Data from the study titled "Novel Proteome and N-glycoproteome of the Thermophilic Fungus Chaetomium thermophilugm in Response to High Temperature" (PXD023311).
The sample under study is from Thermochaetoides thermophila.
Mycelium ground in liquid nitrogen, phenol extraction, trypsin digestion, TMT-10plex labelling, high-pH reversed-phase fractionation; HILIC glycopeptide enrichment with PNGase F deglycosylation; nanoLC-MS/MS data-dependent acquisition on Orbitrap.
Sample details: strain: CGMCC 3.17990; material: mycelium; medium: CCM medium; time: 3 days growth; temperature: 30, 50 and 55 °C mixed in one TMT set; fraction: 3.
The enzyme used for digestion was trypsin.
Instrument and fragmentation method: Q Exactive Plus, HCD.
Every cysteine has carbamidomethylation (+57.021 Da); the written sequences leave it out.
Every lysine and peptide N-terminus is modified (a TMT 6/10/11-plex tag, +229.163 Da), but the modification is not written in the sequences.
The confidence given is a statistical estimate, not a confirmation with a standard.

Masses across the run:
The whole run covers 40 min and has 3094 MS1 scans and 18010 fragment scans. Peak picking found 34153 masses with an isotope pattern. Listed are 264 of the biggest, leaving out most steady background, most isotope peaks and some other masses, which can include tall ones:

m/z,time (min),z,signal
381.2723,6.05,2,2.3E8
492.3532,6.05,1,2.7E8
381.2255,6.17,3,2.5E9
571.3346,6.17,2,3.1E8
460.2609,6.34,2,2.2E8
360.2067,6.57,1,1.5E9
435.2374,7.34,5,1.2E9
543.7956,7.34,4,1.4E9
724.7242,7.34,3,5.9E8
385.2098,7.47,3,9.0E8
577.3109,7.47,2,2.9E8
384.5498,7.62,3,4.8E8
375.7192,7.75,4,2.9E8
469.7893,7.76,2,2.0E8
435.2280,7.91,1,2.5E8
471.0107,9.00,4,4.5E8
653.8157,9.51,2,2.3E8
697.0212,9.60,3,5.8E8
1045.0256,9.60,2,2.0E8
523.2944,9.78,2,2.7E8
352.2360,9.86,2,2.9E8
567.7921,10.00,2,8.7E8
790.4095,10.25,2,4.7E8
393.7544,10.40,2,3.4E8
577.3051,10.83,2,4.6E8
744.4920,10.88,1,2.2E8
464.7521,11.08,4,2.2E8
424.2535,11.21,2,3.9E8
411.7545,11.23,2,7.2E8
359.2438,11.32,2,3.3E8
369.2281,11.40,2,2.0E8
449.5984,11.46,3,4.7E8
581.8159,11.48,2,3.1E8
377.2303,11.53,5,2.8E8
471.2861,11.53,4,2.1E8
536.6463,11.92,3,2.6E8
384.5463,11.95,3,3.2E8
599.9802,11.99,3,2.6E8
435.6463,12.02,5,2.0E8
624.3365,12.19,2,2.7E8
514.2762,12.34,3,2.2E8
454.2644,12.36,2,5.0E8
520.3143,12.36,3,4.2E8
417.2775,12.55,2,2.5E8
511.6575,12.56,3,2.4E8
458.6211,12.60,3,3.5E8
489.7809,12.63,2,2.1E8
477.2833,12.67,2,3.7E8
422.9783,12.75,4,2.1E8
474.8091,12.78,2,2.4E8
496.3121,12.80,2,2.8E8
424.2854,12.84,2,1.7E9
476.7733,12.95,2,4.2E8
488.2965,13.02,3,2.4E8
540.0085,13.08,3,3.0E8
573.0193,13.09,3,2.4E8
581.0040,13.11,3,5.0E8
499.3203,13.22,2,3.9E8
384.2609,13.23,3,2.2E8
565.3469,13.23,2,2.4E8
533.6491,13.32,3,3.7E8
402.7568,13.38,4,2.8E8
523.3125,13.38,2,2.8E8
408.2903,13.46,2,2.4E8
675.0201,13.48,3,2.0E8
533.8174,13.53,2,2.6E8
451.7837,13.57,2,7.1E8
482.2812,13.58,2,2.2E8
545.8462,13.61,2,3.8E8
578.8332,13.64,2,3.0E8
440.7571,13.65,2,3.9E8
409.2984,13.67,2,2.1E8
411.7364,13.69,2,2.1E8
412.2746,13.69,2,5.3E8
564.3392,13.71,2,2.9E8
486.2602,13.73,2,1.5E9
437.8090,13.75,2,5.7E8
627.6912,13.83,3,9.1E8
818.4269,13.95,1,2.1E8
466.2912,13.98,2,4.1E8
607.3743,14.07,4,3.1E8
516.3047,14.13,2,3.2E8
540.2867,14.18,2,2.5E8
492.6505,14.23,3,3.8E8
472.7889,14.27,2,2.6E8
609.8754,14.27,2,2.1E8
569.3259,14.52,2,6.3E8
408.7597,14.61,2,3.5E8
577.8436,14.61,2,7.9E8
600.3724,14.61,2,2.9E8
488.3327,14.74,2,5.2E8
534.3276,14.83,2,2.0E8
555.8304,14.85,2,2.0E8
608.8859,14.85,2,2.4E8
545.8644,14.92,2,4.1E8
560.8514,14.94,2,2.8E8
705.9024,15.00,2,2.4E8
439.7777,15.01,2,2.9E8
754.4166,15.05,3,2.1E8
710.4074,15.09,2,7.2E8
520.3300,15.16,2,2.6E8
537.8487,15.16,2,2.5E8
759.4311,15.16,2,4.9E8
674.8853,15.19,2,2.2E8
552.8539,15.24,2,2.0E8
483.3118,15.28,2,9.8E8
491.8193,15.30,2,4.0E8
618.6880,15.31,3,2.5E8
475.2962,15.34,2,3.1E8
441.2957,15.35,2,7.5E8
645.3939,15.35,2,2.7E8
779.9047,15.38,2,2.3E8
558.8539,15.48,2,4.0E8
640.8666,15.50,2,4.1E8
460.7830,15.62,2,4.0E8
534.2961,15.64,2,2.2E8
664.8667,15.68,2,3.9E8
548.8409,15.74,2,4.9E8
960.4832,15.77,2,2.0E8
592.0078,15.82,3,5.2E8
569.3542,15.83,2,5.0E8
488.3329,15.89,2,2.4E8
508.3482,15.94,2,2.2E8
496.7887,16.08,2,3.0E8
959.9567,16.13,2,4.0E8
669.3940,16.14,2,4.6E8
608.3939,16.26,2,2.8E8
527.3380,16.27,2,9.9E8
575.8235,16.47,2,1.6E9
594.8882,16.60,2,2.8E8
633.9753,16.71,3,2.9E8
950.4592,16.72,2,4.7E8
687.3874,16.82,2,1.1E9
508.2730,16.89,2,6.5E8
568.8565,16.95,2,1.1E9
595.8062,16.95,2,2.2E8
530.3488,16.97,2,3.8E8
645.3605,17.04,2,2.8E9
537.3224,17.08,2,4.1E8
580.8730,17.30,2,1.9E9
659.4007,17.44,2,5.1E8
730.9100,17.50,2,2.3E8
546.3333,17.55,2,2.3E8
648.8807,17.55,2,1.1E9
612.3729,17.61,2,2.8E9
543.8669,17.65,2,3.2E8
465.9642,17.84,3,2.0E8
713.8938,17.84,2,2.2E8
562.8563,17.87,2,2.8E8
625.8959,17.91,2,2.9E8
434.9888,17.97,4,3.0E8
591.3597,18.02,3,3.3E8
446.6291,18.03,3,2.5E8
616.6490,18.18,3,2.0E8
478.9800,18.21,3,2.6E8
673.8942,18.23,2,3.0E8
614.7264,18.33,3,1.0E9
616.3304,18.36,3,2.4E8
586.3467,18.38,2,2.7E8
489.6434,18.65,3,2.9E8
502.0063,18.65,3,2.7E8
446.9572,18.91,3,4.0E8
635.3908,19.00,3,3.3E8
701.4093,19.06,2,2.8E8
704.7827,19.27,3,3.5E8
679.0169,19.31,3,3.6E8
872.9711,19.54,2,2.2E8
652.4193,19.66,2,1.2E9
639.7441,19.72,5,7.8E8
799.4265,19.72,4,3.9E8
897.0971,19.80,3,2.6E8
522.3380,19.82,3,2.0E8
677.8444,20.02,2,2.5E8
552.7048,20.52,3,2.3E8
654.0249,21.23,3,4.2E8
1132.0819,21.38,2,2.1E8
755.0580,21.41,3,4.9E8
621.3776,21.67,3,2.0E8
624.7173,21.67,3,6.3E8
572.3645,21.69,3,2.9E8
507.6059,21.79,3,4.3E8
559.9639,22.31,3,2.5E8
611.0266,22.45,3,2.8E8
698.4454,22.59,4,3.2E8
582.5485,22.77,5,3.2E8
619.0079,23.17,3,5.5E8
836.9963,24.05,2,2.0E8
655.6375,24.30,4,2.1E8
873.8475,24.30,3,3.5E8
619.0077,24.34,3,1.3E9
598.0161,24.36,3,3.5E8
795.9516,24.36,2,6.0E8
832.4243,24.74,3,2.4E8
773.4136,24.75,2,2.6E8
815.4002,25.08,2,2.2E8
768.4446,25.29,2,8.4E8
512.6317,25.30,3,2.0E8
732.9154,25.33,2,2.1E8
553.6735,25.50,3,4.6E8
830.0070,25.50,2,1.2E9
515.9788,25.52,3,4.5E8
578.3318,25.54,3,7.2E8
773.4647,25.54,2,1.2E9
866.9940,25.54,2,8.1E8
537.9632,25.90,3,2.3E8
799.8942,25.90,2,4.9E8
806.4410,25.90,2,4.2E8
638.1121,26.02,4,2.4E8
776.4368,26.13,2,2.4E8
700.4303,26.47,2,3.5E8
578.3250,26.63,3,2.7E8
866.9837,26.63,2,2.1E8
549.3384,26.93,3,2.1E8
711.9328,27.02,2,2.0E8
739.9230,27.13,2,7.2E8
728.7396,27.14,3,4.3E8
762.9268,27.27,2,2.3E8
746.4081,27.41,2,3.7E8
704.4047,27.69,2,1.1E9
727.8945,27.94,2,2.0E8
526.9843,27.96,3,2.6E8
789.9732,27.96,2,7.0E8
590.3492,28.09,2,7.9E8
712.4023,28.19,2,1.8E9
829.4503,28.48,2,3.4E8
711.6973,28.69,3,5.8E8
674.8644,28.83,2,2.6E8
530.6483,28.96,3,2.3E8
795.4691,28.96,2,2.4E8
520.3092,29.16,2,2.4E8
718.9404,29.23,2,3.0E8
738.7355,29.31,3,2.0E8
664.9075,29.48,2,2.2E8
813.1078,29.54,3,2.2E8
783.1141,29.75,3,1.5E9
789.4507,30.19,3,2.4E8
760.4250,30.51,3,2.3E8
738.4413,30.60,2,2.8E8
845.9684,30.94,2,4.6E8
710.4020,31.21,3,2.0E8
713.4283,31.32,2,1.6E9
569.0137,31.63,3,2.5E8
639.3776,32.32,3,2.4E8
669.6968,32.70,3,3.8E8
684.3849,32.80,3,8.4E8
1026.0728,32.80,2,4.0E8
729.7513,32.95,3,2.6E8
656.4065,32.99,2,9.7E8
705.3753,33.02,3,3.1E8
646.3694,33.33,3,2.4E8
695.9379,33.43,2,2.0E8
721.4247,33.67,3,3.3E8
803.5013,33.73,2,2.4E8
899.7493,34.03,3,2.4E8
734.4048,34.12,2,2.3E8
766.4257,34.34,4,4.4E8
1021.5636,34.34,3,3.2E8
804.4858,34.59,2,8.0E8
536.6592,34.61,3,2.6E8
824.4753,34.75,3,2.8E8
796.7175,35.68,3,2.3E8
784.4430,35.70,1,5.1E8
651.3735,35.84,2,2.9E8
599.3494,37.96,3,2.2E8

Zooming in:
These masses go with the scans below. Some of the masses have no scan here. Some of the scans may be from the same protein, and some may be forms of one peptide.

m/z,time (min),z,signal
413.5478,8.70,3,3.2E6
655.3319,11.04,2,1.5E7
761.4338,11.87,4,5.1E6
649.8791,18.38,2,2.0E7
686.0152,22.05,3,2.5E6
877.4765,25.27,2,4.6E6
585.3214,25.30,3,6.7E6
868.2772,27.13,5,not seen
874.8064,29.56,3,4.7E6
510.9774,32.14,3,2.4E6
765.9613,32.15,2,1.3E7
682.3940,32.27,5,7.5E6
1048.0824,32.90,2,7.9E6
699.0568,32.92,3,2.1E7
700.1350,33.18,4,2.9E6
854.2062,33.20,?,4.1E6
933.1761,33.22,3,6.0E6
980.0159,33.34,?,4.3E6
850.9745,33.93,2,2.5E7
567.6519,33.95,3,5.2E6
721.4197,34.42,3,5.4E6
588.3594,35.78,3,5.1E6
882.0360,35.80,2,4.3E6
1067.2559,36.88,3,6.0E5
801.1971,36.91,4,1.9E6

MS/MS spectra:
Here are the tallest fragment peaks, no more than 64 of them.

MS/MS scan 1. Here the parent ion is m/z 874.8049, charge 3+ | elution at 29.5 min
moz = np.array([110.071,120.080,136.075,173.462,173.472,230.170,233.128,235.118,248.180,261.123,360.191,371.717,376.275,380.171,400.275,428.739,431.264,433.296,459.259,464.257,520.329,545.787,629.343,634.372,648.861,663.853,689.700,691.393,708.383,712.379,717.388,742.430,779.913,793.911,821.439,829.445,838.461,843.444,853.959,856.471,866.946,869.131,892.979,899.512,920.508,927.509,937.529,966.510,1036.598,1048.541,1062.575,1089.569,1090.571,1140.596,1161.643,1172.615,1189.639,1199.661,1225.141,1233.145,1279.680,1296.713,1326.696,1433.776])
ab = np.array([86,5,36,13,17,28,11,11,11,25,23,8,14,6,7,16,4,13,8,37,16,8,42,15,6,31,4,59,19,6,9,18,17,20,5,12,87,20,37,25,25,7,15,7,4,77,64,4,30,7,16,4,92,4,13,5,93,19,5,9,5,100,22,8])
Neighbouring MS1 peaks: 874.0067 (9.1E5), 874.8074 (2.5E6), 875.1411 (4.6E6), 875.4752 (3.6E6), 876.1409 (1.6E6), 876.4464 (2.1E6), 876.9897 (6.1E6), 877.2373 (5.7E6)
Candidates, best first:
  GINDLNAYVHPYVVFGNSGK, 0.99
From: Endo-chitosanase (CTHT_0036340, G0S7C3, Chaetomium thermophilum)
Fragment matches: y10 = 1296.713; b9 = 1189.639; b8 = 1090.571; y6 = 838.461; imm(H) = 110.071; b7 = 927.509; y7 = 937.529; y5 = 691.393; b4 = 629.343; imm(Y) = 136.075; b10^2 = 663.853; y8 = 1036.598; intact tag = 230.170; internal PY = 261.123; b6 = 856.471; internal PYV = 360.191; b10 = 1326.696; b12^2 = 793.911; b13^2 = 843.444; y11-18^2 = 708.383; y9 = 1199.661; b5 = 742.430; y3 = 520.329; a8 = 1062.575; y4 = 634.372; b14^2 = 892.979; y1 = 376.275; y2 = 433.296; a9 = 1161.643; internal PY-28 = 233.128; internal HP = 235.118; y11^2 = 717.388; internal PYVV = 459.259; y11 = 1433.776; a7 = 899.512; prec-17^3 = 869.131; b2 = 400.275; y10^2 = 648.861; b11^2 = 712.379; y10-17 = 1279.680; b9-17 = 1172.615; y6-17 = 821.439; imm(F) = 120.080; y7-17 = 920.508; b15^2 = 966.510

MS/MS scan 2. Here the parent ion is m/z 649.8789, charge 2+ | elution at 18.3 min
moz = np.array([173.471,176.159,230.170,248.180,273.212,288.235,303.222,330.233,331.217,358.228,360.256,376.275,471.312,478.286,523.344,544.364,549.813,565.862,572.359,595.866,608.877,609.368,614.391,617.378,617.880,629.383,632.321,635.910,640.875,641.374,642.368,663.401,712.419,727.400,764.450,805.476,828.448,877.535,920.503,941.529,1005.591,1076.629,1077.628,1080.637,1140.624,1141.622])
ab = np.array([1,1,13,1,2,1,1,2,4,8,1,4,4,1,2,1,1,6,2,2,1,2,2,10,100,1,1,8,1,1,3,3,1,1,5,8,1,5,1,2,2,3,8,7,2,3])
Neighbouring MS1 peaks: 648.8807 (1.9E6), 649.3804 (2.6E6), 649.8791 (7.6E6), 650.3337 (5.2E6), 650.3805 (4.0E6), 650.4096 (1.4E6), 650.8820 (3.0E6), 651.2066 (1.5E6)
Candidates, best first:
  QLTGM[Oxidation]FK, 0.90
From: Allergen Asp f 4 (CTHT_0055620, G0SC22, Chaetomium thermophilum)
Fragment matches: prec-64^2 = 617.880; intact tag = 230.170; b1 = 358.228; y5-64 = 764.450; y6-64 = 877.535; y1 = 376.275; b2 = 471.312; y4-64 = 663.401; b3 = 572.359; a1 = 330.233; y2 = 523.344; y6 = 941.529; y5 = 828.448; b4 = 629.383; b5-64 = 712.419; y4 = 727.400; prec-18^2 13C = 641.374; a3 = 544.364; prec-18^2 = 640.875

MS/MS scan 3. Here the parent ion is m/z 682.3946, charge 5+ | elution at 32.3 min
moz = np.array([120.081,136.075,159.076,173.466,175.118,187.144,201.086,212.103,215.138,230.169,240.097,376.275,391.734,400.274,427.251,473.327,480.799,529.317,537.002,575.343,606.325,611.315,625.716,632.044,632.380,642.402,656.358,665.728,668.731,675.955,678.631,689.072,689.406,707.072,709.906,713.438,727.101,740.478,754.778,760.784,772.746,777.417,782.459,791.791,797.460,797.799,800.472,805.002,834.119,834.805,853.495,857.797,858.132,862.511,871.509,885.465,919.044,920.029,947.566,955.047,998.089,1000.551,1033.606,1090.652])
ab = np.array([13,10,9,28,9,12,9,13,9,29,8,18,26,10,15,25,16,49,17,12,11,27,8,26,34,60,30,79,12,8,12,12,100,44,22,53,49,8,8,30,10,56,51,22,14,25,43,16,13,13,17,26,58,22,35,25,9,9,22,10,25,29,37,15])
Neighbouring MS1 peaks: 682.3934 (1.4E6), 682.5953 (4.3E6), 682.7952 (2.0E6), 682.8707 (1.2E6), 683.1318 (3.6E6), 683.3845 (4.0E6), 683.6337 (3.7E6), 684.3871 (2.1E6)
Candidates, best first:
  LADLASAEQTLATGLDEEYKKPK, 0.99
From: 2,5-diamino-6-ribosylamino-4(3H)-pyrimidinone 5'-phosphate reductase (CTHT_0033310, G0S5K8, Chaetomium thermophilum)
Fragment matches: y12^3 = 689.406; y11^3 = 665.728; b4 = 642.402; b5 = 713.438; b6-18 = 782.459; y13^3 = 727.101; b3 = 529.317; b6 = 800.472; y12^2 = 1033.606; b7 = 871.509; y10^3 13C = 632.380; y14^3 = 760.784; b8 = 1000.551; intact tag = 230.169; y10^3 = 632.044; y11^2 = 998.089; y2 = 473.327; y10^2 = 947.566; y8^2 = 862.511; y1 = 376.275; y7^3 = 537.002; b7-18 = 853.495; y7^2 = 805.002; y8^3 = 575.343; internal TL-28 = 187.144; imm(Y) = 136.075; internal AS = 159.076; internal AE = 201.086; internal TL = 215.138; y6^2 = 740.478; y5^2 = 675.955

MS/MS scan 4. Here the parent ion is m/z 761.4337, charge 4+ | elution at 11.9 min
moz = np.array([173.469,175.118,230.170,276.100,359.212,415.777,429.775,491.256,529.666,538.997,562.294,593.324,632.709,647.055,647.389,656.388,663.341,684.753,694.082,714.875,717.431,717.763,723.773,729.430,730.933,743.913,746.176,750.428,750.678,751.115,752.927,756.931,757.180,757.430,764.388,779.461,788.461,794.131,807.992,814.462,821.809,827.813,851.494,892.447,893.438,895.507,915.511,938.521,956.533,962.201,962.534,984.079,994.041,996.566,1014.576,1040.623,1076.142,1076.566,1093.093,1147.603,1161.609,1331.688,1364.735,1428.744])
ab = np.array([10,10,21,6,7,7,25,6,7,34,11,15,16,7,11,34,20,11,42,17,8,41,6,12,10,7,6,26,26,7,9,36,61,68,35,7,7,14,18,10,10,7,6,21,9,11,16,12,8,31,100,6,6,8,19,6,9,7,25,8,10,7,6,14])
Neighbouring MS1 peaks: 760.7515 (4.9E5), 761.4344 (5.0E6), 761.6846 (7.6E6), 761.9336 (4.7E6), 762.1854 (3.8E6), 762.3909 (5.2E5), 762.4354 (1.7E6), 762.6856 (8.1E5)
Candidates, best first:
  EAAKPTSNKPPSALAQTTATTNR, 0.99
From: Uncharacterized protein (CTHT_0062390, G0SE46, Chaetomium thermophilum)
Fragment matches: prec-17^4 13C = 757.430; prec-17^4 = 757.180; b14^3 = 694.082; b15^3 = 717.763; prec-18^4 = 756.931; y7 = 764.388; b13^3 = 656.388; b9^3 = 538.997; y19^2 = 1093.093; b4^2 = 429.775; y8 = 892.447; intact tag = 230.170; y6 = 663.341; b9^2 = 807.992; y14^2 = 714.875; b12^3 = 632.709; b17^3 = 794.131; y14 = 1428.744; y22^3 = 895.507; y5 = 562.294; y1 = 175.118; b15^2 = 1076.142; y11 = 1147.603; y10 = 1076.566; b1 = 359.212; y13 = 1331.688; b18^3 = 827.813; y17^2 = 994.041; b14^2 = 1040.623; b19^3 = 851.494; y4 = 491.256; b13^2 = 984.079

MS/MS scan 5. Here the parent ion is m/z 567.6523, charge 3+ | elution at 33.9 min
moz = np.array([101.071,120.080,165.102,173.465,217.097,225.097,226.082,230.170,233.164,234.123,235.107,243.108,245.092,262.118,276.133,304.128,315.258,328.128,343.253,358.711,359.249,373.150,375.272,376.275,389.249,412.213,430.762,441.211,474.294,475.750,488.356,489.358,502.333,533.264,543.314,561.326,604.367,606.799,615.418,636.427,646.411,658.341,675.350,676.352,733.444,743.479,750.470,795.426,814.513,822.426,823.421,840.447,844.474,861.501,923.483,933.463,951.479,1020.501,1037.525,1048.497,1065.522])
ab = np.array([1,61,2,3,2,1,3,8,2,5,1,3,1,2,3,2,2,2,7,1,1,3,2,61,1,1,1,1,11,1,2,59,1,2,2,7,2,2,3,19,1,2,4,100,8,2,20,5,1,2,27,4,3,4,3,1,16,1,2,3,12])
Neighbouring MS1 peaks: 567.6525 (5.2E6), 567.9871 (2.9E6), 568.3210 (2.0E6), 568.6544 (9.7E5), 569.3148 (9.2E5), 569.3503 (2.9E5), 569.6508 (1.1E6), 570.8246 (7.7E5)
Candidates, best first:
  LMSDFQNFLK, 0.99
From: 2,5-diamino-6-ribosylamino-4(3H)-pyrimidinone 5'-phosphate reductase (CTHT_0033310, G0S5K8, Chaetomium thermophilum)
Fragment matches: b4 = 676.352; imm(F) = 120.080; y1 = 376.275; y2 = 489.358; b5 = 823.421; y4 = 750.470; y3 = 636.427; b6 = 951.479; b7 = 1065.522; b2 = 474.294; intact tag = 230.170; y4-17 = 733.444; b1 = 343.253; b3 = 561.326; internal NF-28 = 234.123; a5 = 795.426; y5-17 = 861.501; a6 = 923.483; b7-17 = 1048.497; internal FQ = 276.133; internal QN = 243.108; b4-18 = 658.341; a1 = 315.258; b3-18 = 543.314; a7 = 1037.525; internal NF = 262.118; y1-17 = 359.249; imm(Q) = 101.071; b6-18 = 933.463

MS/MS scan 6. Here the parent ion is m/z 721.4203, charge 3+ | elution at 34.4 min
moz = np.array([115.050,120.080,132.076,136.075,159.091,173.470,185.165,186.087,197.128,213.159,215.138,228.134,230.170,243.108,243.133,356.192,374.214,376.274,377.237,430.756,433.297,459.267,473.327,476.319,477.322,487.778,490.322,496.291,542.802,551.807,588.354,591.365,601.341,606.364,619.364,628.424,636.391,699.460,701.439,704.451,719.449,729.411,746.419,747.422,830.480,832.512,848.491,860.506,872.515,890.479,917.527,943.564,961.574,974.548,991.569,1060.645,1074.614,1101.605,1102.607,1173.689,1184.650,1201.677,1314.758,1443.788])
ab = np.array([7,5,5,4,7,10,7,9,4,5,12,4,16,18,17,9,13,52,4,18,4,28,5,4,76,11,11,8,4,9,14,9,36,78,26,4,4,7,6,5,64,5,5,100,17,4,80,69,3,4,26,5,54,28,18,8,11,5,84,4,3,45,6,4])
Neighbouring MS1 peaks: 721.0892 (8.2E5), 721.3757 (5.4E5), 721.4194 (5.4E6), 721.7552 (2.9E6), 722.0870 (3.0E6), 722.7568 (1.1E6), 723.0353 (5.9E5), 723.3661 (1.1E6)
Candidates, best first:
  FLEQLGGQVIELETK, 0.99
From: 2,5-diamino-6-ribosylamino-4(3H)-pyrimidinone 5'-phosphate reductase (CTHT_0033310, G0S5K8, Chaetomium thermophilum)
Fragment matches: b4 = 747.422; b8 = 1102.607; y5 = 848.491; y3 = 606.364; y2 = 477.322; b5 = 860.506; y4 = 719.449; y6 = 961.574; y1 = 376.274; b9 = 1201.677; b7 = 974.548; b3 = 619.364; b6 = 917.527; internal GGQ = 243.108; internal LE = 243.133; y5-18 = 830.480; intact tag = 230.170; y3-18 = 588.354; internal LE-28 = 215.138; b2 = 490.322; a8 = 1074.614; internal GQ = 186.087; a3 = 591.365; internal QLGG = 356.192; y7 = 1060.645; internal GG = 115.050; internal VI-28 = 185.165; b10 = 1314.758; y4-18 = 701.439; b4-18 = 729.411; imm(F) = 120.080; y6-18 = 943.564; internal VI = 213.159; b1 = 377.237; internal QV = 228.134; a5 = 832.512; b11 = 1443.788; b9-17 = 1184.650

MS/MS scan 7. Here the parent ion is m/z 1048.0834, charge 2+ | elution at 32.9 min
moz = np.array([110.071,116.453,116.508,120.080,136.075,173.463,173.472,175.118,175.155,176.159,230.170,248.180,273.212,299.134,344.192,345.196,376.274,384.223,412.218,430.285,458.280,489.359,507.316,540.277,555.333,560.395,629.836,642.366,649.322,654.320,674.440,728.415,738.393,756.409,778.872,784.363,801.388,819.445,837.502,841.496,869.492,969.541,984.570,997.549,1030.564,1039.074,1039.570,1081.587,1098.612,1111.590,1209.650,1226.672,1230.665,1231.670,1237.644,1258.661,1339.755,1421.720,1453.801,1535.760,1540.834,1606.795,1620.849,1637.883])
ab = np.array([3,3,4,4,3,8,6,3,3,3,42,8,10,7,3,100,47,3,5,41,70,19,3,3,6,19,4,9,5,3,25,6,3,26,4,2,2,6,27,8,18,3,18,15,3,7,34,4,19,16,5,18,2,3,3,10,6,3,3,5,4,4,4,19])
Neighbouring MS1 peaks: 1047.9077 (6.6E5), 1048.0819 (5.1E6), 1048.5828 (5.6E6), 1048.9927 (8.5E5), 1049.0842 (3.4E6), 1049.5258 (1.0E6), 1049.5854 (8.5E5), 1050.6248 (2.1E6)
Candidates, best first:
  DIPSNIQNFYNALK, 0.99
From: Endo-chitosanase (CTHT_0036340, G0S7C3, Chaetomium thermophilum)
Fragment matches: b1 = 345.196; b2 = 458.280; y1 = 376.274; intact tag = 230.170; a2 = 430.285; prec-17^2 = 1039.570; y5 = 837.502; b5 = 756.409; y4 = 674.440; y3 = 560.395; y2 = 489.359; y7 = 1098.612; y12 = 1637.883; y8 = 1226.672; b6 = 869.492; y6 = 984.570; b8 = 1111.590; b7 = 997.549; b9 = 1258.661; b4 = 642.366; a6 = 841.496; internal PSN = 299.134; prec-18^2 = 1039.074; y12^2 = 819.445; b3 = 555.333; a5 = 728.415; y9 = 1339.755; y8-17 = 1209.650; internal IPSN = 412.218; b11 = 1535.760; y12-17 = 1620.849; y11 = 1540.834; b12 = 1606.795; y7-17 = 1081.587; imm(F) = 120.080; b10 = 1421.720; internal PSNIQ = 540.277; internal PSNIQN = 654.320; imm(Y) = 136.075; a9 13C = 1231.670; y10 = 1453.801; b5-18 = 738.393; a9 = 1230.665

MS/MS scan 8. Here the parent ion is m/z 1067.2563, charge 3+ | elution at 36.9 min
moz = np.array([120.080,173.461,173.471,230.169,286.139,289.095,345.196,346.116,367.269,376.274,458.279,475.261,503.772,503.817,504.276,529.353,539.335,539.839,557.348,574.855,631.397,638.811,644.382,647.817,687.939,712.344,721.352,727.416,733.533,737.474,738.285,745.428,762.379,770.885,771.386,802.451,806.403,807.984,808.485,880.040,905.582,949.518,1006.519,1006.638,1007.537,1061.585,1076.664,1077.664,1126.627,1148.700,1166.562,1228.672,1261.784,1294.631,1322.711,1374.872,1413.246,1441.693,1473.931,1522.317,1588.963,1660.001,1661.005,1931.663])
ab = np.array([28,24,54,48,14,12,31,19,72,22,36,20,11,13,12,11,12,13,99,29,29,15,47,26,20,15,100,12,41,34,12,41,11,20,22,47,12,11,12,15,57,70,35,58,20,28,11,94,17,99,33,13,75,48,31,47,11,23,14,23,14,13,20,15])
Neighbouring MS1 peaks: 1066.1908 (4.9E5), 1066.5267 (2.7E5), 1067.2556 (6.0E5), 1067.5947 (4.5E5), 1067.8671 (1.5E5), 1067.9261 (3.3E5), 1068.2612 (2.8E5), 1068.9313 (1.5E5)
Candidates, best first:
  DLVSTGFGCQFVADVLLAATGDKK, 0.99
From: PUM-HD domain-containing protein (CTHT_0010150, G0S0I6, Chaetomium thermophilum)
Fragment matches: b3 = 557.348; y7 = 1148.700; y6 = 1077.664; y8 = 1261.784; y2^2 = 367.269; b7 = 949.518; y5 = 1006.638; y4 = 905.582; intact tag = 230.169; b10 = 1294.631; b4 = 644.382; y9 = 1374.872; b6 = 802.451; b5 = 745.428; y2 = 733.533; b2 = 458.279; y10^2 = 737.474; b9 = 1166.562; b1 = 345.196; y7^2 = 574.855; y8^2 = 631.397; prec-17^3 = 1061.585; imm(F) = 120.080; b11 = 1441.693; y1 = 376.274; y12 13C = 1661.005; y9^2 = 687.939; internal GCQ = 346.116; y13^2 = 880.040; internal VAD = 286.139; y11 = 1588.963; y10 = 1473.931; y6^2 13C = 539.839; y12 = 1660.001; y5^2 = 503.817; b5-18 = 727.416; y6^2 = 539.335; internal CQ = 289.095; a3 = 529.353

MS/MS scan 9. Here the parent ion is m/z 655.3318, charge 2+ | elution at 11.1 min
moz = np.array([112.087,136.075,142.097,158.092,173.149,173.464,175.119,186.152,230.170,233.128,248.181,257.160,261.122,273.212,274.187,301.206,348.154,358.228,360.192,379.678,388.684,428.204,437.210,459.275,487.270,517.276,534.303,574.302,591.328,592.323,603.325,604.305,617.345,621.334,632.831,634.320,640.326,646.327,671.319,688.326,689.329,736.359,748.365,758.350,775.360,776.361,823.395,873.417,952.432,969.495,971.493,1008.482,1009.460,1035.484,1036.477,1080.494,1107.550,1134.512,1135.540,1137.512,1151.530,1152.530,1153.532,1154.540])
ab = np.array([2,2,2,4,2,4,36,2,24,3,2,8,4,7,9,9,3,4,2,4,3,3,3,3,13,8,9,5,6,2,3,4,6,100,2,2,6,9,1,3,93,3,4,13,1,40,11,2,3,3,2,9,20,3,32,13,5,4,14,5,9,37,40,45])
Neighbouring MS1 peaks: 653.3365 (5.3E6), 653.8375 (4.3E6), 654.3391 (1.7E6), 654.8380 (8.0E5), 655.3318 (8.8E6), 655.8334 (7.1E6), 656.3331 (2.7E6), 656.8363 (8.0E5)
Candidates, best first:
  AGESDSPYVR, 0.99
From: Spermatogenesis-associated protein 20-like TRX domain-containing protein (CTHT_0010970, G0S0R5, Chaetomium thermophilum)
Fragment matches: y5 = 621.334; b5 = 689.329; b6 = 776.361; y1 = 175.119; b8 = 1036.477; intact tag = 230.170; y9 = 1009.460; b9 = 1135.540; b6-18 = 758.350; b3 = 487.270; y7 = 823.395; a8 = 1008.482; b1 = 301.206; y2 = 274.187; y4 = 534.303; prec-18^2 = 646.327; y4-17 = 517.276; y2-17 = 257.160; a1 = 273.212; a9 = 1107.550; b4 = 574.302; y5-17 = 604.305; y1-17 = 158.092; a6 = 748.365; internal PY = 261.122; b2 = 358.228; y5-18 = 603.325; a3 = 459.275; internal SPY = 348.154; y8 = 952.432; internal PY-28 = 233.128; y6 = 736.359; imm(Y) = 136.075; internal PYV = 360.192; b7 = 873.417; imm(R-17) = 112.087; b5-18 = 671.319

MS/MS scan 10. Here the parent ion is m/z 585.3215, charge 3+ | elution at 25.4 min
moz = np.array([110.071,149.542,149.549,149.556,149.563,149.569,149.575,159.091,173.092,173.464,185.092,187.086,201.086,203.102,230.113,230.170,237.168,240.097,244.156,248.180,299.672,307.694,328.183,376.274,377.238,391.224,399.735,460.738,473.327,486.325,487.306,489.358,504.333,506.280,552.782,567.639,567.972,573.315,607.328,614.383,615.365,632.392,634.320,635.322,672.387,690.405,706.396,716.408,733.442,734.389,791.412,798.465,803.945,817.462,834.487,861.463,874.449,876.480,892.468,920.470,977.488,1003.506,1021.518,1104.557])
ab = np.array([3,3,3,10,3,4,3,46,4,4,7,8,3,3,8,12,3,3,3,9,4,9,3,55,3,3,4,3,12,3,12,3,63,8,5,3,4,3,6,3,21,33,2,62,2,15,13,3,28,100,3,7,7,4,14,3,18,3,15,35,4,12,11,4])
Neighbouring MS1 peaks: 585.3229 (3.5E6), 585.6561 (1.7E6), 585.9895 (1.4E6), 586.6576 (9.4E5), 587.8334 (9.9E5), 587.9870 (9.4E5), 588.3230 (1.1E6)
Candidates, best first:
  FEEVWTTQQK, 0.99
From: ARID domain-containing protein (CTHT_0020070, G0S385, Chaetomium thermophilum)
Fragment matches: b4 = 734.389; y2 = 504.333; b3 = 635.322; y1 = 376.274; imm(W) = 159.091; b5 = 920.470; y3 = 632.392; y4 = 733.442; y3-17 = 615.365; y5 = 834.487; a4 = 706.396; intact tag = 230.170; b6-18 = 1003.506; y2-17 = 487.306; b6 = 1021.518; b2 = 506.280; internal TQ = 230.113; internal TT-18 = 185.092; a3 = 607.328; b7-18 = 1104.557; y5-17 = 817.462; y3-18 = 614.383; b1 = 377.238; y4-17 = 716.408; y2-18 = 486.325; y2-17^2 = 244.156; internal TT = 203.102

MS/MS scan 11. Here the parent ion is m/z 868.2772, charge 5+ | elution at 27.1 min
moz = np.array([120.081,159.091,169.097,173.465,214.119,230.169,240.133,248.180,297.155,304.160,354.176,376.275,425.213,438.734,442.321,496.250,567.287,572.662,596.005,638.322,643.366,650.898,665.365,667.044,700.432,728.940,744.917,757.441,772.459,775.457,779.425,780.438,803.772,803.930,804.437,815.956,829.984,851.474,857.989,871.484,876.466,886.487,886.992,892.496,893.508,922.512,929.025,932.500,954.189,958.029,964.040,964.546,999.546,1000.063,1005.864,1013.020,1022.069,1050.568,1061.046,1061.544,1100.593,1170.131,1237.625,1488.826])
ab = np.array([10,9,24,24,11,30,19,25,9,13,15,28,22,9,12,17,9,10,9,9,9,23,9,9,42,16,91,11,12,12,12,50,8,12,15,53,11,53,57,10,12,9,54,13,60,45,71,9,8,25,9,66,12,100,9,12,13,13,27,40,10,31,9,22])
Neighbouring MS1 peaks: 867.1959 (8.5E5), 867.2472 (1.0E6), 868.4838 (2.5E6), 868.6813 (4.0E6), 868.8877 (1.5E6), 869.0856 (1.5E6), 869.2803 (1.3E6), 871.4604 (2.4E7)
Candidates, best first:
  DVKDLLSAVGSGGGAAAAPAAGGAAAAAAAPAEEAKEEK, 0.99
From: Large ribosomal subunit protein P1 (CTHT_0063710, G0SEG9, Chaetomium thermophilum)
Fragment matches: b18^2 = 1000.063; y9^2 = 744.917; b16^2 = 929.025; b17^2 = 964.546; b15^2 = 893.508; b14^2 = 857.989; y13^2 = 886.992; y11^2 = 815.956; y12^2 = 851.474; y10^2 = 780.438; y14^2 = 922.512; b9^2 = 700.432; y21^2 = 1170.131; intact tag = 230.169; y1 = 376.275; y15^2 = 958.029; internal AP = 169.097; b8^2 = 650.898; y9 = 1488.826; internal PAAGGA = 425.213; internal AAP = 240.133; b10^2 = 728.940; internal PAAGG = 354.176; y18^2 = 1050.568; b11^2 = 772.459; internal AAA = 214.119; internal PAAG = 297.155

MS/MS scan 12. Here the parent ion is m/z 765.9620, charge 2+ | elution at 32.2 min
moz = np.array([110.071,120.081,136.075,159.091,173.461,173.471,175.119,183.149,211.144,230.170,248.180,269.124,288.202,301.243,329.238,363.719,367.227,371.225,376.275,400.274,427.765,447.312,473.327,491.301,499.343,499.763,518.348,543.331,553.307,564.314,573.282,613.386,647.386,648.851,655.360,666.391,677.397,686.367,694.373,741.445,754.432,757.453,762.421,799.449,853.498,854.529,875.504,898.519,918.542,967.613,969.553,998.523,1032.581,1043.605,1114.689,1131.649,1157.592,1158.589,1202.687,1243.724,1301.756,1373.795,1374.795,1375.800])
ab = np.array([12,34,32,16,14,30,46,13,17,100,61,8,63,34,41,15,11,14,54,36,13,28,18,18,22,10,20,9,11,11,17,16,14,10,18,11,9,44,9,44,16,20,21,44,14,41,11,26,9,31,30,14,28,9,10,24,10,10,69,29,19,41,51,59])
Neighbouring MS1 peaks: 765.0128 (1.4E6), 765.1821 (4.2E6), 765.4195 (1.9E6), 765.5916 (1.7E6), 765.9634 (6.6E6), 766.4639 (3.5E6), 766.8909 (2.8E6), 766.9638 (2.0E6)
Candidates, best first:
  VAVNQIIFEIR, 0.99
From: Uncharacterized protein (CTHT_0013790, G0S1J2, Chaetomium thermophilum)
Fragment matches: intact tag = 230.170; y10 = 1202.687; y2 = 288.202; y1 = 175.119; b5 = 741.445; b6 = 854.529; b1 = 329.238; b2 = 400.274; a1 = 301.243; imm(F) = 120.081; b7 = 967.613; b9 = 1243.724; y8 = 1032.581; y9 = 1131.649; b3 = 499.343; prec-17^2 = 757.453; b4 = 613.386; y4 = 564.314; b8 = 1114.689; y7 = 918.542; y5 = 677.397

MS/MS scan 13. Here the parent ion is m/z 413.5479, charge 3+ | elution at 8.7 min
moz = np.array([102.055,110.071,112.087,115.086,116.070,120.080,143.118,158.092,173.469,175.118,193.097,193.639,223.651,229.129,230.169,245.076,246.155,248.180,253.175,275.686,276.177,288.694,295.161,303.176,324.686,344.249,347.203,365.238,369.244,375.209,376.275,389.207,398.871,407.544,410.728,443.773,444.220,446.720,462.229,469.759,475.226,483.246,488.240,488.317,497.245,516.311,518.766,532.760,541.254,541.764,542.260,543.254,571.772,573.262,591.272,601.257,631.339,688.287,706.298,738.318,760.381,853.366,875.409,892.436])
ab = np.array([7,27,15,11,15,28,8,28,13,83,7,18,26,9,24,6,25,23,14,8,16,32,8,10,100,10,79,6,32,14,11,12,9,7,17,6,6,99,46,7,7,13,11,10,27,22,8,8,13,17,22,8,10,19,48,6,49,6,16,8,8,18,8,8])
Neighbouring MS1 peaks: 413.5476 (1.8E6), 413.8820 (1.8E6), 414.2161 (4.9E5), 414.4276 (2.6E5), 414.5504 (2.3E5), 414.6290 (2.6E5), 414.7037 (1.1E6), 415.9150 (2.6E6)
Candidates, best first:
  RFDEDTAR, 0.99
From: cAMP-dependent protein kinase (CTHT_0007920, G0RZX0, Chaetomium thermophilum)
Fragment matches: b3^2 = 324.686; b5^2 = 446.720; y1 = 175.118; y3 = 347.203; b3-17 = 631.339; y5 = 591.272; y4 = 462.229; imm(F) = 120.080; y1-17 = 158.092; b6^2 = 497.245; y2 = 246.155; intact tag = 230.169; b2-17 = 516.311; y5-18 = 573.262; y7 = 853.366; b1^2 = 193.639; y6 = 706.298; imm(R-17) = 112.087; b4^2 = 389.207; b6-18^2 = 488.240; y2-17 = 229.129; b4-17 = 760.381; b5 = 892.436; b5-17 = 875.409; b7^2 = 532.760; imm(E) = 102.055; prec-18^3 = 407.544; y4-18 = 444.220; y6-18 = 688.287; internal DE = 245.076

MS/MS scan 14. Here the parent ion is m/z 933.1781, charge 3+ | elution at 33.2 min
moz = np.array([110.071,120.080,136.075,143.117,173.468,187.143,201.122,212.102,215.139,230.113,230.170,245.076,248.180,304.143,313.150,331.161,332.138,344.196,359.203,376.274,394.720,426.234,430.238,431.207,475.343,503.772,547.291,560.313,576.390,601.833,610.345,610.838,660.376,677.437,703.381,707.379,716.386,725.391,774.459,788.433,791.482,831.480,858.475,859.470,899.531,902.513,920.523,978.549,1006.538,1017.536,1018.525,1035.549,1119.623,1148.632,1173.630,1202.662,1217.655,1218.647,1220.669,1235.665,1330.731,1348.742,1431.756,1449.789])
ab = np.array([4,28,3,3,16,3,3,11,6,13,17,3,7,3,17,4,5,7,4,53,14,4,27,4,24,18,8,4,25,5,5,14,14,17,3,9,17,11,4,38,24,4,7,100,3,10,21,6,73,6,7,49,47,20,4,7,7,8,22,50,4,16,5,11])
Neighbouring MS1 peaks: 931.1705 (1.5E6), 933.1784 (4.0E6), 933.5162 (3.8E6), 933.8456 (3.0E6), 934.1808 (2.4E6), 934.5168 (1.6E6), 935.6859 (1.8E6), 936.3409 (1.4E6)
Candidates, best first:
  ESTIGAAFLTQTISLDENTTVK, 0.98
From: GTP-binding protein ypt5 (CTHT_0073810, G0SHY4, Chaetomium thermophilum)
Fragment matches: b7 = 859.470; b8 = 1006.538; y1 = 376.274; y9 = 1235.665; y7 = 1035.549; b9 = 1119.623; b6 = 788.433; imm(F) = 120.080; y3 = 576.390; y2 = 475.343; y5 = 791.482; b10 = 1220.669; y6 = 920.523; y8 = 1148.632; y4 = 677.437; internal TQT-18 = 313.150; intact tag = 230.170; b4 = 660.376; internal TQ = 230.113; internal TQ-18 = 212.102; y6-18 = 902.513; y9-17 = 1218.647; b3 = 547.291; y7-17 = 1018.525; b10-18 = 1202.662; y9-18 = 1217.655; y7-18 = 1017.536; a8 = 978.549; internal TI = 215.139; b12-18 = 1431.756; y5-17 = 774.459; internal TQT = 331.161; a7 = 831.480; internal DE = 245.076; internal IS = 201.122; internal TI-28 = 187.143

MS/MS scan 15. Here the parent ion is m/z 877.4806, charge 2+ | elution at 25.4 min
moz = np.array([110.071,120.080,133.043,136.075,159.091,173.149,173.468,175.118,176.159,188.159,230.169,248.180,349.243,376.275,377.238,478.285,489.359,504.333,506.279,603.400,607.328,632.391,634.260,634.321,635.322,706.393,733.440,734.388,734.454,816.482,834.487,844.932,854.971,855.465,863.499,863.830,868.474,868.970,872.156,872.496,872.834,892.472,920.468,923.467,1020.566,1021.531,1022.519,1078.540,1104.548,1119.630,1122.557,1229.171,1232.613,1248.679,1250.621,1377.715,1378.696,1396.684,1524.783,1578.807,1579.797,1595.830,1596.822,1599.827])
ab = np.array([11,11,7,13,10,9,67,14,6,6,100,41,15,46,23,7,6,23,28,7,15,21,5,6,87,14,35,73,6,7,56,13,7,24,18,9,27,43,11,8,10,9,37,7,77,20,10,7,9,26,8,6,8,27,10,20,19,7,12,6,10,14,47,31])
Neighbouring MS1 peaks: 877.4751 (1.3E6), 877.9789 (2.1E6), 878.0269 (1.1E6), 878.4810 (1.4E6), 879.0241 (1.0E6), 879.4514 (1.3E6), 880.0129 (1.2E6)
The same neutral mass as scan 10, at another charge and at about the same time. Recurring here: that scan's b3, b4, b5, y1, y2, y3, y4 and y5.
Candidates, best first:
  FEEVWTTQQK, 0.99
From: ARID domain-containing protein (CTHT_0020070, G0S385, Chaetomium thermophilum)
Fragment matches: intact tag = 230.169; b3 = 635.322; y6 = 1020.566; b4 = 734.388; y5 = 834.487; y1 = 376.275; prec-17^2 = 868.970; b5 = 920.468; y4 = 733.440; b2 = 506.279; prec-18^2 = 868.474; y8 = 1248.679; y7 = 1119.630; y2 = 504.333; b1 = 377.238; y3 = 632.391; y9 = 1377.715; a3 = 607.328; a1 = 349.243; a4 = 706.393; imm(F) = 120.080; b8 = 1250.621; imm(W) = 159.091; a5 = 892.472; b7-18 = 1104.548; b7 = 1122.557; b8-18 = 1232.613; a2 = 478.285; y5-18 = 816.482

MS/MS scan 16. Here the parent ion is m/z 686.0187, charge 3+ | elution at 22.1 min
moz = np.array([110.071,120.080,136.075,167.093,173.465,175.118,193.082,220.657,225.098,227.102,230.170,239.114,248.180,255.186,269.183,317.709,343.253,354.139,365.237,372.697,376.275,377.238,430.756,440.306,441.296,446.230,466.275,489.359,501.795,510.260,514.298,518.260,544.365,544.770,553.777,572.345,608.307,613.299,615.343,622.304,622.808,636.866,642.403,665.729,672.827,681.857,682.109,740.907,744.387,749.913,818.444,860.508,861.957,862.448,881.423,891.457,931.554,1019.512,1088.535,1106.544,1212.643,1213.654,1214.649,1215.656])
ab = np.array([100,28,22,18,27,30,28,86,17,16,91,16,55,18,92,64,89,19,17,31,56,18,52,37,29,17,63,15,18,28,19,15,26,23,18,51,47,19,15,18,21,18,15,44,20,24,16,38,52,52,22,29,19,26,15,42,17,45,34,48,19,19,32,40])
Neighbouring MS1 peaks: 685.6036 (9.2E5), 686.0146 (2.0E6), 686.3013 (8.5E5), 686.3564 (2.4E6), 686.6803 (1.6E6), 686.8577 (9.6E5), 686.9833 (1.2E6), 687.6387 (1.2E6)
Candidates, best first:
  LPPPPEAAESATETATASS, 0.85
From: Uncharacterized protein (CTHT_0013790, G0S1J2, Chaetomium thermophilum)
Fragment matches: intact tag = 230.170; b1 = 343.253; b2 = 440.306; b6 = 860.508; y2 = 193.082

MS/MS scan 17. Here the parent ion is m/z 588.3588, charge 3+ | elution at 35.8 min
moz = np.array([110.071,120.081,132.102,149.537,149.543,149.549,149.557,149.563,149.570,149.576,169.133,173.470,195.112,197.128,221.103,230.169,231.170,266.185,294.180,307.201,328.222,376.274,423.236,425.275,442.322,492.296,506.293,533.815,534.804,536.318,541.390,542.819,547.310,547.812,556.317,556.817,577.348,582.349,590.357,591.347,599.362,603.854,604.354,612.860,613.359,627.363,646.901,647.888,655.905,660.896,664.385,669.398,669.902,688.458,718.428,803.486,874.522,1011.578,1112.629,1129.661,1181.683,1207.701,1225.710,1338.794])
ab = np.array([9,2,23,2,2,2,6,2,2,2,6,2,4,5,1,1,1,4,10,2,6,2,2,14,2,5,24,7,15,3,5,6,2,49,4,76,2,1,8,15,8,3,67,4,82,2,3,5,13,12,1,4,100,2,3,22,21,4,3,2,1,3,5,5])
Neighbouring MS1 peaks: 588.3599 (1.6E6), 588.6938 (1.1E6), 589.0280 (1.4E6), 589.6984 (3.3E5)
Candidates, best first:
  VLVFDAHTLLPPVL, 0.99
From: Peroxin-7 (CTHT_0033090, G0S5I6, Chaetomium thermophilum)
Fragment matches: b10^2 = 669.902; b9^2 = 613.359; b8^2 = 556.817; b9-18^2 = 604.354; b8-18^2 = 547.812; b7^2 = 506.293; y1 = 132.102; b5 = 803.486; b6 = 874.522; y4 = 425.275; b10-18^2 = 660.896; internal PPV = 294.180; imm(H) = 110.071; y3 = 328.222; internal PV-28 = 169.133; internal PV = 197.128; b10 = 1338.794; b3 = 541.390; b9 = 1225.710; b7 = 1011.578; internal PP = 195.112; b8 = 1112.629; b9-18 = 1207.701; b11^2 = 718.428; b2 = 442.322; imm(F) = 120.081; internal AHTL = 423.236; b4 = 688.458; y2 = 231.170; intact tag = 230.169

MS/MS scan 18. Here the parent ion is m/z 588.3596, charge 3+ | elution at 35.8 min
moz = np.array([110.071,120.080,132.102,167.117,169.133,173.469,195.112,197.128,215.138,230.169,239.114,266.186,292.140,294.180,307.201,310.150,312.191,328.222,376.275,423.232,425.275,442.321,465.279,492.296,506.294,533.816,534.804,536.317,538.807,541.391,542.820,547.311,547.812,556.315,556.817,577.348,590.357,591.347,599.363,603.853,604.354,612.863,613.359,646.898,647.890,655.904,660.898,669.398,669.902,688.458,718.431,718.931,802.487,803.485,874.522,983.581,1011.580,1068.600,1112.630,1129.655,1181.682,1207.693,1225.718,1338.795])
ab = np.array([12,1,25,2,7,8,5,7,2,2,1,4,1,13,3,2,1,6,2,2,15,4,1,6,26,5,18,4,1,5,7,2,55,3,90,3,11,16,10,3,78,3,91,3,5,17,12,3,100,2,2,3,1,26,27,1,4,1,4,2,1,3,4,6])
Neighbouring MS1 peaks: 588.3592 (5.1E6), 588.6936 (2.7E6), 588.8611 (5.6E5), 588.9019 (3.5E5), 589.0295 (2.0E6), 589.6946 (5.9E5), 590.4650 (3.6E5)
Same precursor as scan 17 and at about the same time. Recurring here: scan 17's b9, b9^2, b10, b10^2, b11^2, y1, y3 and y4.
Candidates, best first:
  VLVFDAHTLLPPVL, 0.99
From: Peroxin-7 (CTHT_0033090, G0S5I6, Chaetomium thermophilum)
Fragment matches: b10^2 = 669.902; b9^2 = 613.359; b8^2 = 556.817; b9-18^2 = 604.354; b8-18^2 = 547.812; b6 = 874.522; b7^2 = 506.294; b5 = 803.485; y1 = 132.102; y4 = 425.275; internal PPV = 294.180; b10-18^2 = 660.898; imm(H) = 110.071; internal PV-28 = 169.133; internal PV = 197.128; y3 = 328.222; b10 = 1338.795; b3 = 541.391; internal PP = 195.112; b8 = 1112.630; b2 = 442.321; b9 = 1225.718; b7 = 1011.580; b9-18 = 1207.693; b11^2 13C = 718.931; b11^2 = 718.431; b4 = 688.458; internal AHTL = 423.232; internal AHT = 310.150; intact tag = 230.169; internal PP-28 = 167.117; internal TL = 215.138; a7 = 983.581; internal AHT-18 = 292.140; internal HTLL = 465.279; imm(F) = 120.080; internal HT = 239.114

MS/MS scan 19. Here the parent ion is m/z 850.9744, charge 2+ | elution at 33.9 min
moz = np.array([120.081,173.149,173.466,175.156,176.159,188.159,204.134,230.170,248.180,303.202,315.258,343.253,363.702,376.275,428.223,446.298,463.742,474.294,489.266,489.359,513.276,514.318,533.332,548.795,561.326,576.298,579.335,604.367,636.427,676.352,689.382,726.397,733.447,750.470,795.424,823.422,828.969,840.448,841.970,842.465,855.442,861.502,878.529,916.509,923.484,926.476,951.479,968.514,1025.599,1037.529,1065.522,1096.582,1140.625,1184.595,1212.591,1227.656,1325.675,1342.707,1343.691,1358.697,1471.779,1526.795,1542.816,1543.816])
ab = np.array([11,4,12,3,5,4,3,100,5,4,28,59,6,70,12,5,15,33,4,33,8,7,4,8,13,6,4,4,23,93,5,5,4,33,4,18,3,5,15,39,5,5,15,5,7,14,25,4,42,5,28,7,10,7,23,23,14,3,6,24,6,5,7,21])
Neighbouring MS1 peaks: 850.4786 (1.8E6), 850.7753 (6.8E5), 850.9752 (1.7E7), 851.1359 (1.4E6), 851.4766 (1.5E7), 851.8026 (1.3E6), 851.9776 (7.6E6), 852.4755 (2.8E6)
Same neutral mass as scan 5, at another charge and at about the same time. Shared peaks include that scan's b4, b5, b6, b7, y1, y2, y3 and y4.
Candidates, best first:
  LMSDFQNFLK, 0.99
From: 2,5-diamino-6-ribosylamino-4(3H)-pyrimidinone 5'-phosphate reductase (CTHT_0033310, G0S5K8, Chaetomium thermophilum)
Fragment matches: intact tag = 230.170; b4 = 676.352; y1 = 376.275; b1 = 343.253; y6 = 1025.599; prec-17^2 = 842.465; y2 = 489.359; y4 = 750.470; b2 = 474.294; b7 = 1065.522; a1 = 315.258; b6 = 951.479; y9 = 1358.697; y8 = 1227.656; b8 = 1212.591; y3 = 636.427; b5 = 823.422; y5 = 878.529; prec-18^2 = 841.970; b9 = 1325.675; b3 = 561.326; imm(F) = 120.081; y7 = 1140.625; a8 = 1184.595; a6 = 923.484; a2 = 446.298; y5-17 = 861.502; a7 = 1037.529; y4-17 = 733.447; a5 = 795.424; a3 = 533.332

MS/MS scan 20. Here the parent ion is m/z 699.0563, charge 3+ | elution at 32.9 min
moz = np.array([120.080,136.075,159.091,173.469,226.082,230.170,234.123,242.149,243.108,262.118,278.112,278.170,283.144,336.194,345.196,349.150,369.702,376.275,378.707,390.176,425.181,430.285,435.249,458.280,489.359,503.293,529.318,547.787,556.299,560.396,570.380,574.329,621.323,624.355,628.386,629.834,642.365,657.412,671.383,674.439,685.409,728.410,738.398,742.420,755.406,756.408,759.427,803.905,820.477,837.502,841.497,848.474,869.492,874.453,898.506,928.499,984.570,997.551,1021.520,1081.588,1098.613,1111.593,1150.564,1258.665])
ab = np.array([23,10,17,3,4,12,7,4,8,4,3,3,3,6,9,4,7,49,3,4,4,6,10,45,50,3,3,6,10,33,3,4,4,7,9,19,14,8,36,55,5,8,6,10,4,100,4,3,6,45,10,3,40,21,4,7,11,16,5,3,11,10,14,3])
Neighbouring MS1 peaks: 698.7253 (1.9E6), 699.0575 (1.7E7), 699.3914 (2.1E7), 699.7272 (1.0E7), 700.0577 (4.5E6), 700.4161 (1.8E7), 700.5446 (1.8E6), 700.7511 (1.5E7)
Same neutral mass as scan 7, in a different charge state and at about the same time. Shared peaks include that scan's b9, y1, y2, y3, y4, y5, y6 and y7.
Candidates, best first:
  DIPSNIQNFYNALK, 0.99
From: Endo-chitosanase (CTHT_0036340, G0S7C3, Chaetomium thermophilum)
Fragment matches: b5 = 756.408; y4 = 674.439; y2 = 489.359; y1 = 376.275; b2 = 458.280; y5 = 837.502; b6 = 869.492; y3 = 560.396; imm(F) = 120.080; b7 = 997.551; b4 = 642.365; intact tag = 230.170; y7 = 1098.613; y6 = 984.570; a6 = 841.497; b8 = 1111.593; imm(Y) = 136.075; b1 = 345.196; internal QN = 243.108; y4-17 = 657.412; a5 = 728.410; b4-18 = 624.355; internal NF-28 = 234.123; b5-18 = 738.398; y5-17 = 820.477; a2 = 430.285; internal NF = 262.118; internal IQ = 242.149; internal YNA = 349.150; internal QNF = 390.176; internal NFY = 425.181; internal YN = 278.112; b9 = 1258.665; y7-17 = 1081.588

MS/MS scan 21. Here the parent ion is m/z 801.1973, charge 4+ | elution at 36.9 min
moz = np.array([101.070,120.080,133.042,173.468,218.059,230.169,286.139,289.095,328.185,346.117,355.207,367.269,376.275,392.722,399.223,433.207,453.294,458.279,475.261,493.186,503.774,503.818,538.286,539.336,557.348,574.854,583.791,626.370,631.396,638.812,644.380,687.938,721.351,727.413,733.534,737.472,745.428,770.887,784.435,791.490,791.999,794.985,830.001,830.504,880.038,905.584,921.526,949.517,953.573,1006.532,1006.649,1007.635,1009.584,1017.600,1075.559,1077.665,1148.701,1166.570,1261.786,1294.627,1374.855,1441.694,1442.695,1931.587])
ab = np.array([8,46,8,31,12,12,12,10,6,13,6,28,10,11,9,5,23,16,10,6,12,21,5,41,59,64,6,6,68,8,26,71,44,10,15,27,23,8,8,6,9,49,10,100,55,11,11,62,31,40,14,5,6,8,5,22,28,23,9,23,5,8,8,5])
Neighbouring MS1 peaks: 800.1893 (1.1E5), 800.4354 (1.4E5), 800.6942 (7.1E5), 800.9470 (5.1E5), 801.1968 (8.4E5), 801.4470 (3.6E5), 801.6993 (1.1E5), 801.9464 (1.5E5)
Candidates, best first:
  DLVSTGFGCQFVADVLLAATGDKK picked at isotope +2, 0.99
From: PUM-HD domain-containing protein (CTHT_0010150, G0S0I6, Chaetomium thermophilum)
Fragment matches: y12^2 = 830.504; y9^2 = 687.938; y8^2 = 631.396; y7^2 = 574.854; b7 = 949.517; b3 = 557.348; y13^2 = 880.038; y11^2 = 794.985; imm(F) = 120.080; y6^2 = 539.336; b8 = 1006.532; y14^2 = 953.573; y2^2 = 367.269; y7 = 1148.701; y10^2 = 737.472; b4 = 644.380; b10 = 1294.627; b9 = 1166.570; b5 = 745.428; y4^2 = 453.294; y6 = 1077.665; y5^2 = 503.818; b2 = 458.279; y2 = 733.534; internal GCQ = 346.117; internal GC = 218.059; internal VAD = 286.139; intact tag = 230.169; y4 = 905.584; a7 = 921.526; b5-18 = 727.413; internal CQ = 289.095; y1 = 376.275; y8 = 1261.786; internal ADVL = 399.223; b6-18 = 784.435; imm(Q) = 101.070; y15^2 = 1017.600; imm(C(cam)) = 133.042; b11 13C = 1442.695; b11 = 1441.694; b4-18 = 626.370; internal DVL = 328.185; internal FGCQ = 493.186; internal FVAD = 433.207

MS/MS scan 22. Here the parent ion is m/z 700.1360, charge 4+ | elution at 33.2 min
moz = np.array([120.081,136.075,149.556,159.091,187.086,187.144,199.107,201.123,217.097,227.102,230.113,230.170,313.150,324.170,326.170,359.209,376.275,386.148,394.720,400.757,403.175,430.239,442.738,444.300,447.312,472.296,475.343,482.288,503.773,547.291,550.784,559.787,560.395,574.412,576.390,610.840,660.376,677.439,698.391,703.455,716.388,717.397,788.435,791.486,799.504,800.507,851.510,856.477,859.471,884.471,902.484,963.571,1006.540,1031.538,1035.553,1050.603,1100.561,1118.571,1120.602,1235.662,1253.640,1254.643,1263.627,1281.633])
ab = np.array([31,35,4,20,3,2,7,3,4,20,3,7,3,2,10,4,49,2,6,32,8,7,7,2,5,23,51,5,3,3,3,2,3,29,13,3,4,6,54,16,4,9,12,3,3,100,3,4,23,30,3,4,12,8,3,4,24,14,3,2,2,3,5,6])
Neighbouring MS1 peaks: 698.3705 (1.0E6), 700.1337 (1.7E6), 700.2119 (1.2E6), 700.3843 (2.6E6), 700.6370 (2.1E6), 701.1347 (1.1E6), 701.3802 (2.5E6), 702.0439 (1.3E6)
Same neutral mass as scan 14, in a different charge state and at about the same time. The peaks in common include scan 14's b8, y1, y2, y3, y4, y5, y7 and y9.
Candidates, best first:
  ESTIGAAFLTQTISLDENTTVK, 0.99
From: GTP-binding protein ypt5 (CTHT_0073810, G0SHY4, Chaetomium thermophilum)
Fragment matches: y2 = 475.343; y1 = 376.275; imm(F) = 120.081; b7 = 859.471; y3 = 576.390; b6 = 788.435; b8 = 1006.540; b5 = 717.397; intact tag = 230.170; y4 = 677.439; b1 = 359.209; b4 = 660.376; b3 = 547.291; y5 = 791.486; y7 = 1035.553; y9 = 1235.662

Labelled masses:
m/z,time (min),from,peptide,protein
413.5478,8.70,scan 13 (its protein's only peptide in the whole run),RFDEDTAR,cAMP-dependent protein kinase (G0RZX0) (rests on one peptide)
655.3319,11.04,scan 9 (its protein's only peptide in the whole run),AGESDSPYVR,Spermatogenesis-associated protein 20-like TRX domain-containing protein (G0S0R5) (rests on one peptide)
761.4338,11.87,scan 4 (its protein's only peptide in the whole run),EAAKPTSNKPPSALAQTTATTNR,Uncharacterized protein (G0SE46) (rests on one peptide)
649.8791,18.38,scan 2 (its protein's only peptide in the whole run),QLTGM[Oxidation]FK,Allergen Asp f 4 (G0SC22) (rests on one peptide)
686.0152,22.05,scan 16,LPPPPEAAESATETATASS,Uncharacterized protein (G0S1J2)
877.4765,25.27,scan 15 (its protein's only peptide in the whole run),FEEVWTTQQK,ARID domain-containing protein (G0S385) (rests on one peptide)
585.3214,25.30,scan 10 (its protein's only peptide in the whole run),FEEVWTTQQK,ARID domain-containing protein (G0S385) (rests on one peptide)
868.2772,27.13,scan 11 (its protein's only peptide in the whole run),DVKDLLSAVGSGGGAAAAPAAGGAAAAAAAPAEEAKEEK,Large ribosomal subunit protein P1 (G0SEG9) (rests on one peptide)
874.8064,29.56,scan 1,GINDLNAYVHPYVVFGNSGK,Endo-chitosanase (G0S7C3)
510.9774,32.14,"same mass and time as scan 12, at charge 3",VAVNQIIFEIR,Uncharacterized protein (G0S1J2)
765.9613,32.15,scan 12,VAVNQIIFEIR,Uncharacterized protein (G0S1J2)
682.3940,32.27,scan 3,LADLASAEQTLATGLDEEYKKPK,"2,5-diamino-6-ribosylamino-4(3H)-pyrimidinone 5'-phosphate reductase (G0S5K8)"
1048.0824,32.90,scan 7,DIPSNIQNFYNALK,Endo-chitosanase (G0S7C3)
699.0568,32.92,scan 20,DIPSNIQNFYNALK,Endo-chitosanase (G0S7C3)
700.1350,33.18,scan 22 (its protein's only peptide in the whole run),ESTIGAAFLTQTISLDENTTVK,GTP-binding protein ypt5 (G0SHY4) (rests on one peptide)
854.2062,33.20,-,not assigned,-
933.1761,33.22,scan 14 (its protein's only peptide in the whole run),ESTIGAAFLTQTISLDENTTVK,GTP-binding protein ypt5 (G0SHY4) (rests on one peptide)
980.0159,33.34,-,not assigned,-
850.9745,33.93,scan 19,LMSDFQNFLK,"2,5-diamino-6-ribosylamino-4(3H)-pyrimidinone 5'-phosphate reductase (G0S5K8)"
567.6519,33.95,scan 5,LMSDFQNFLK,"2,5-diamino-6-ribosylamino-4(3H)-pyrimidinone 5'-phosphate reductase (G0S5K8)"
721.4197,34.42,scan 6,FLEQLGGQVIELETK,"2,5-diamino-6-ribosylamino-4(3H)-pyrimidinone 5'-phosphate reductase (G0S5K8)"
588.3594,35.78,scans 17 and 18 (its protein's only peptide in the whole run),VLVFDAHTLLPPVL,Peroxin-7 (G0S5I6) (rests on one peptide)
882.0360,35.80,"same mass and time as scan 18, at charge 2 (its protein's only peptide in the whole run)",VLVFDAHTLLPPVL,Peroxin-7 (G0S5I6) (rests on one peptide)
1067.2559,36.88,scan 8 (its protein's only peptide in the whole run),DLVSTGFGCQFVADVLLAATGDKK,PUM-HD domain-containing protein (G0S0I6) (rests on one peptide)
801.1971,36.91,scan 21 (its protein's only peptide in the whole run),DLVSTGFGCQFVADVLLAATGDKK picked at isotope +2,PUM-HD domain-containing protein (G0S0I6) (rests on one peptide)

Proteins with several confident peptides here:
- Scans 1, 7 and 20: 2 peptides of Endo-chitosanase (CTHT_0036340, G0S7C3, Chaetomium thermophilum). These scans cover residues 21-34 and 123-142 of its 468 residues.
- Scans 3, 5, 6 and 19: 3 peptides of 2,5-diamino-6-ribosylamino-4(3H)-pyrimidinone 5'-phosphate reductase (CTHT_0033310, G0S5K8, Chaetomium thermophilum). These scans cover residues 192-206, 704-713 and 767-789 of its 1122 residues.
- Scans 12 and 16: 2 peptides of Uncharacterized protein (CTHT_0013790, G0S1J2, Chaetomium thermophilum). These scans cover residues 169-179 and 234-252 of its 252 residues.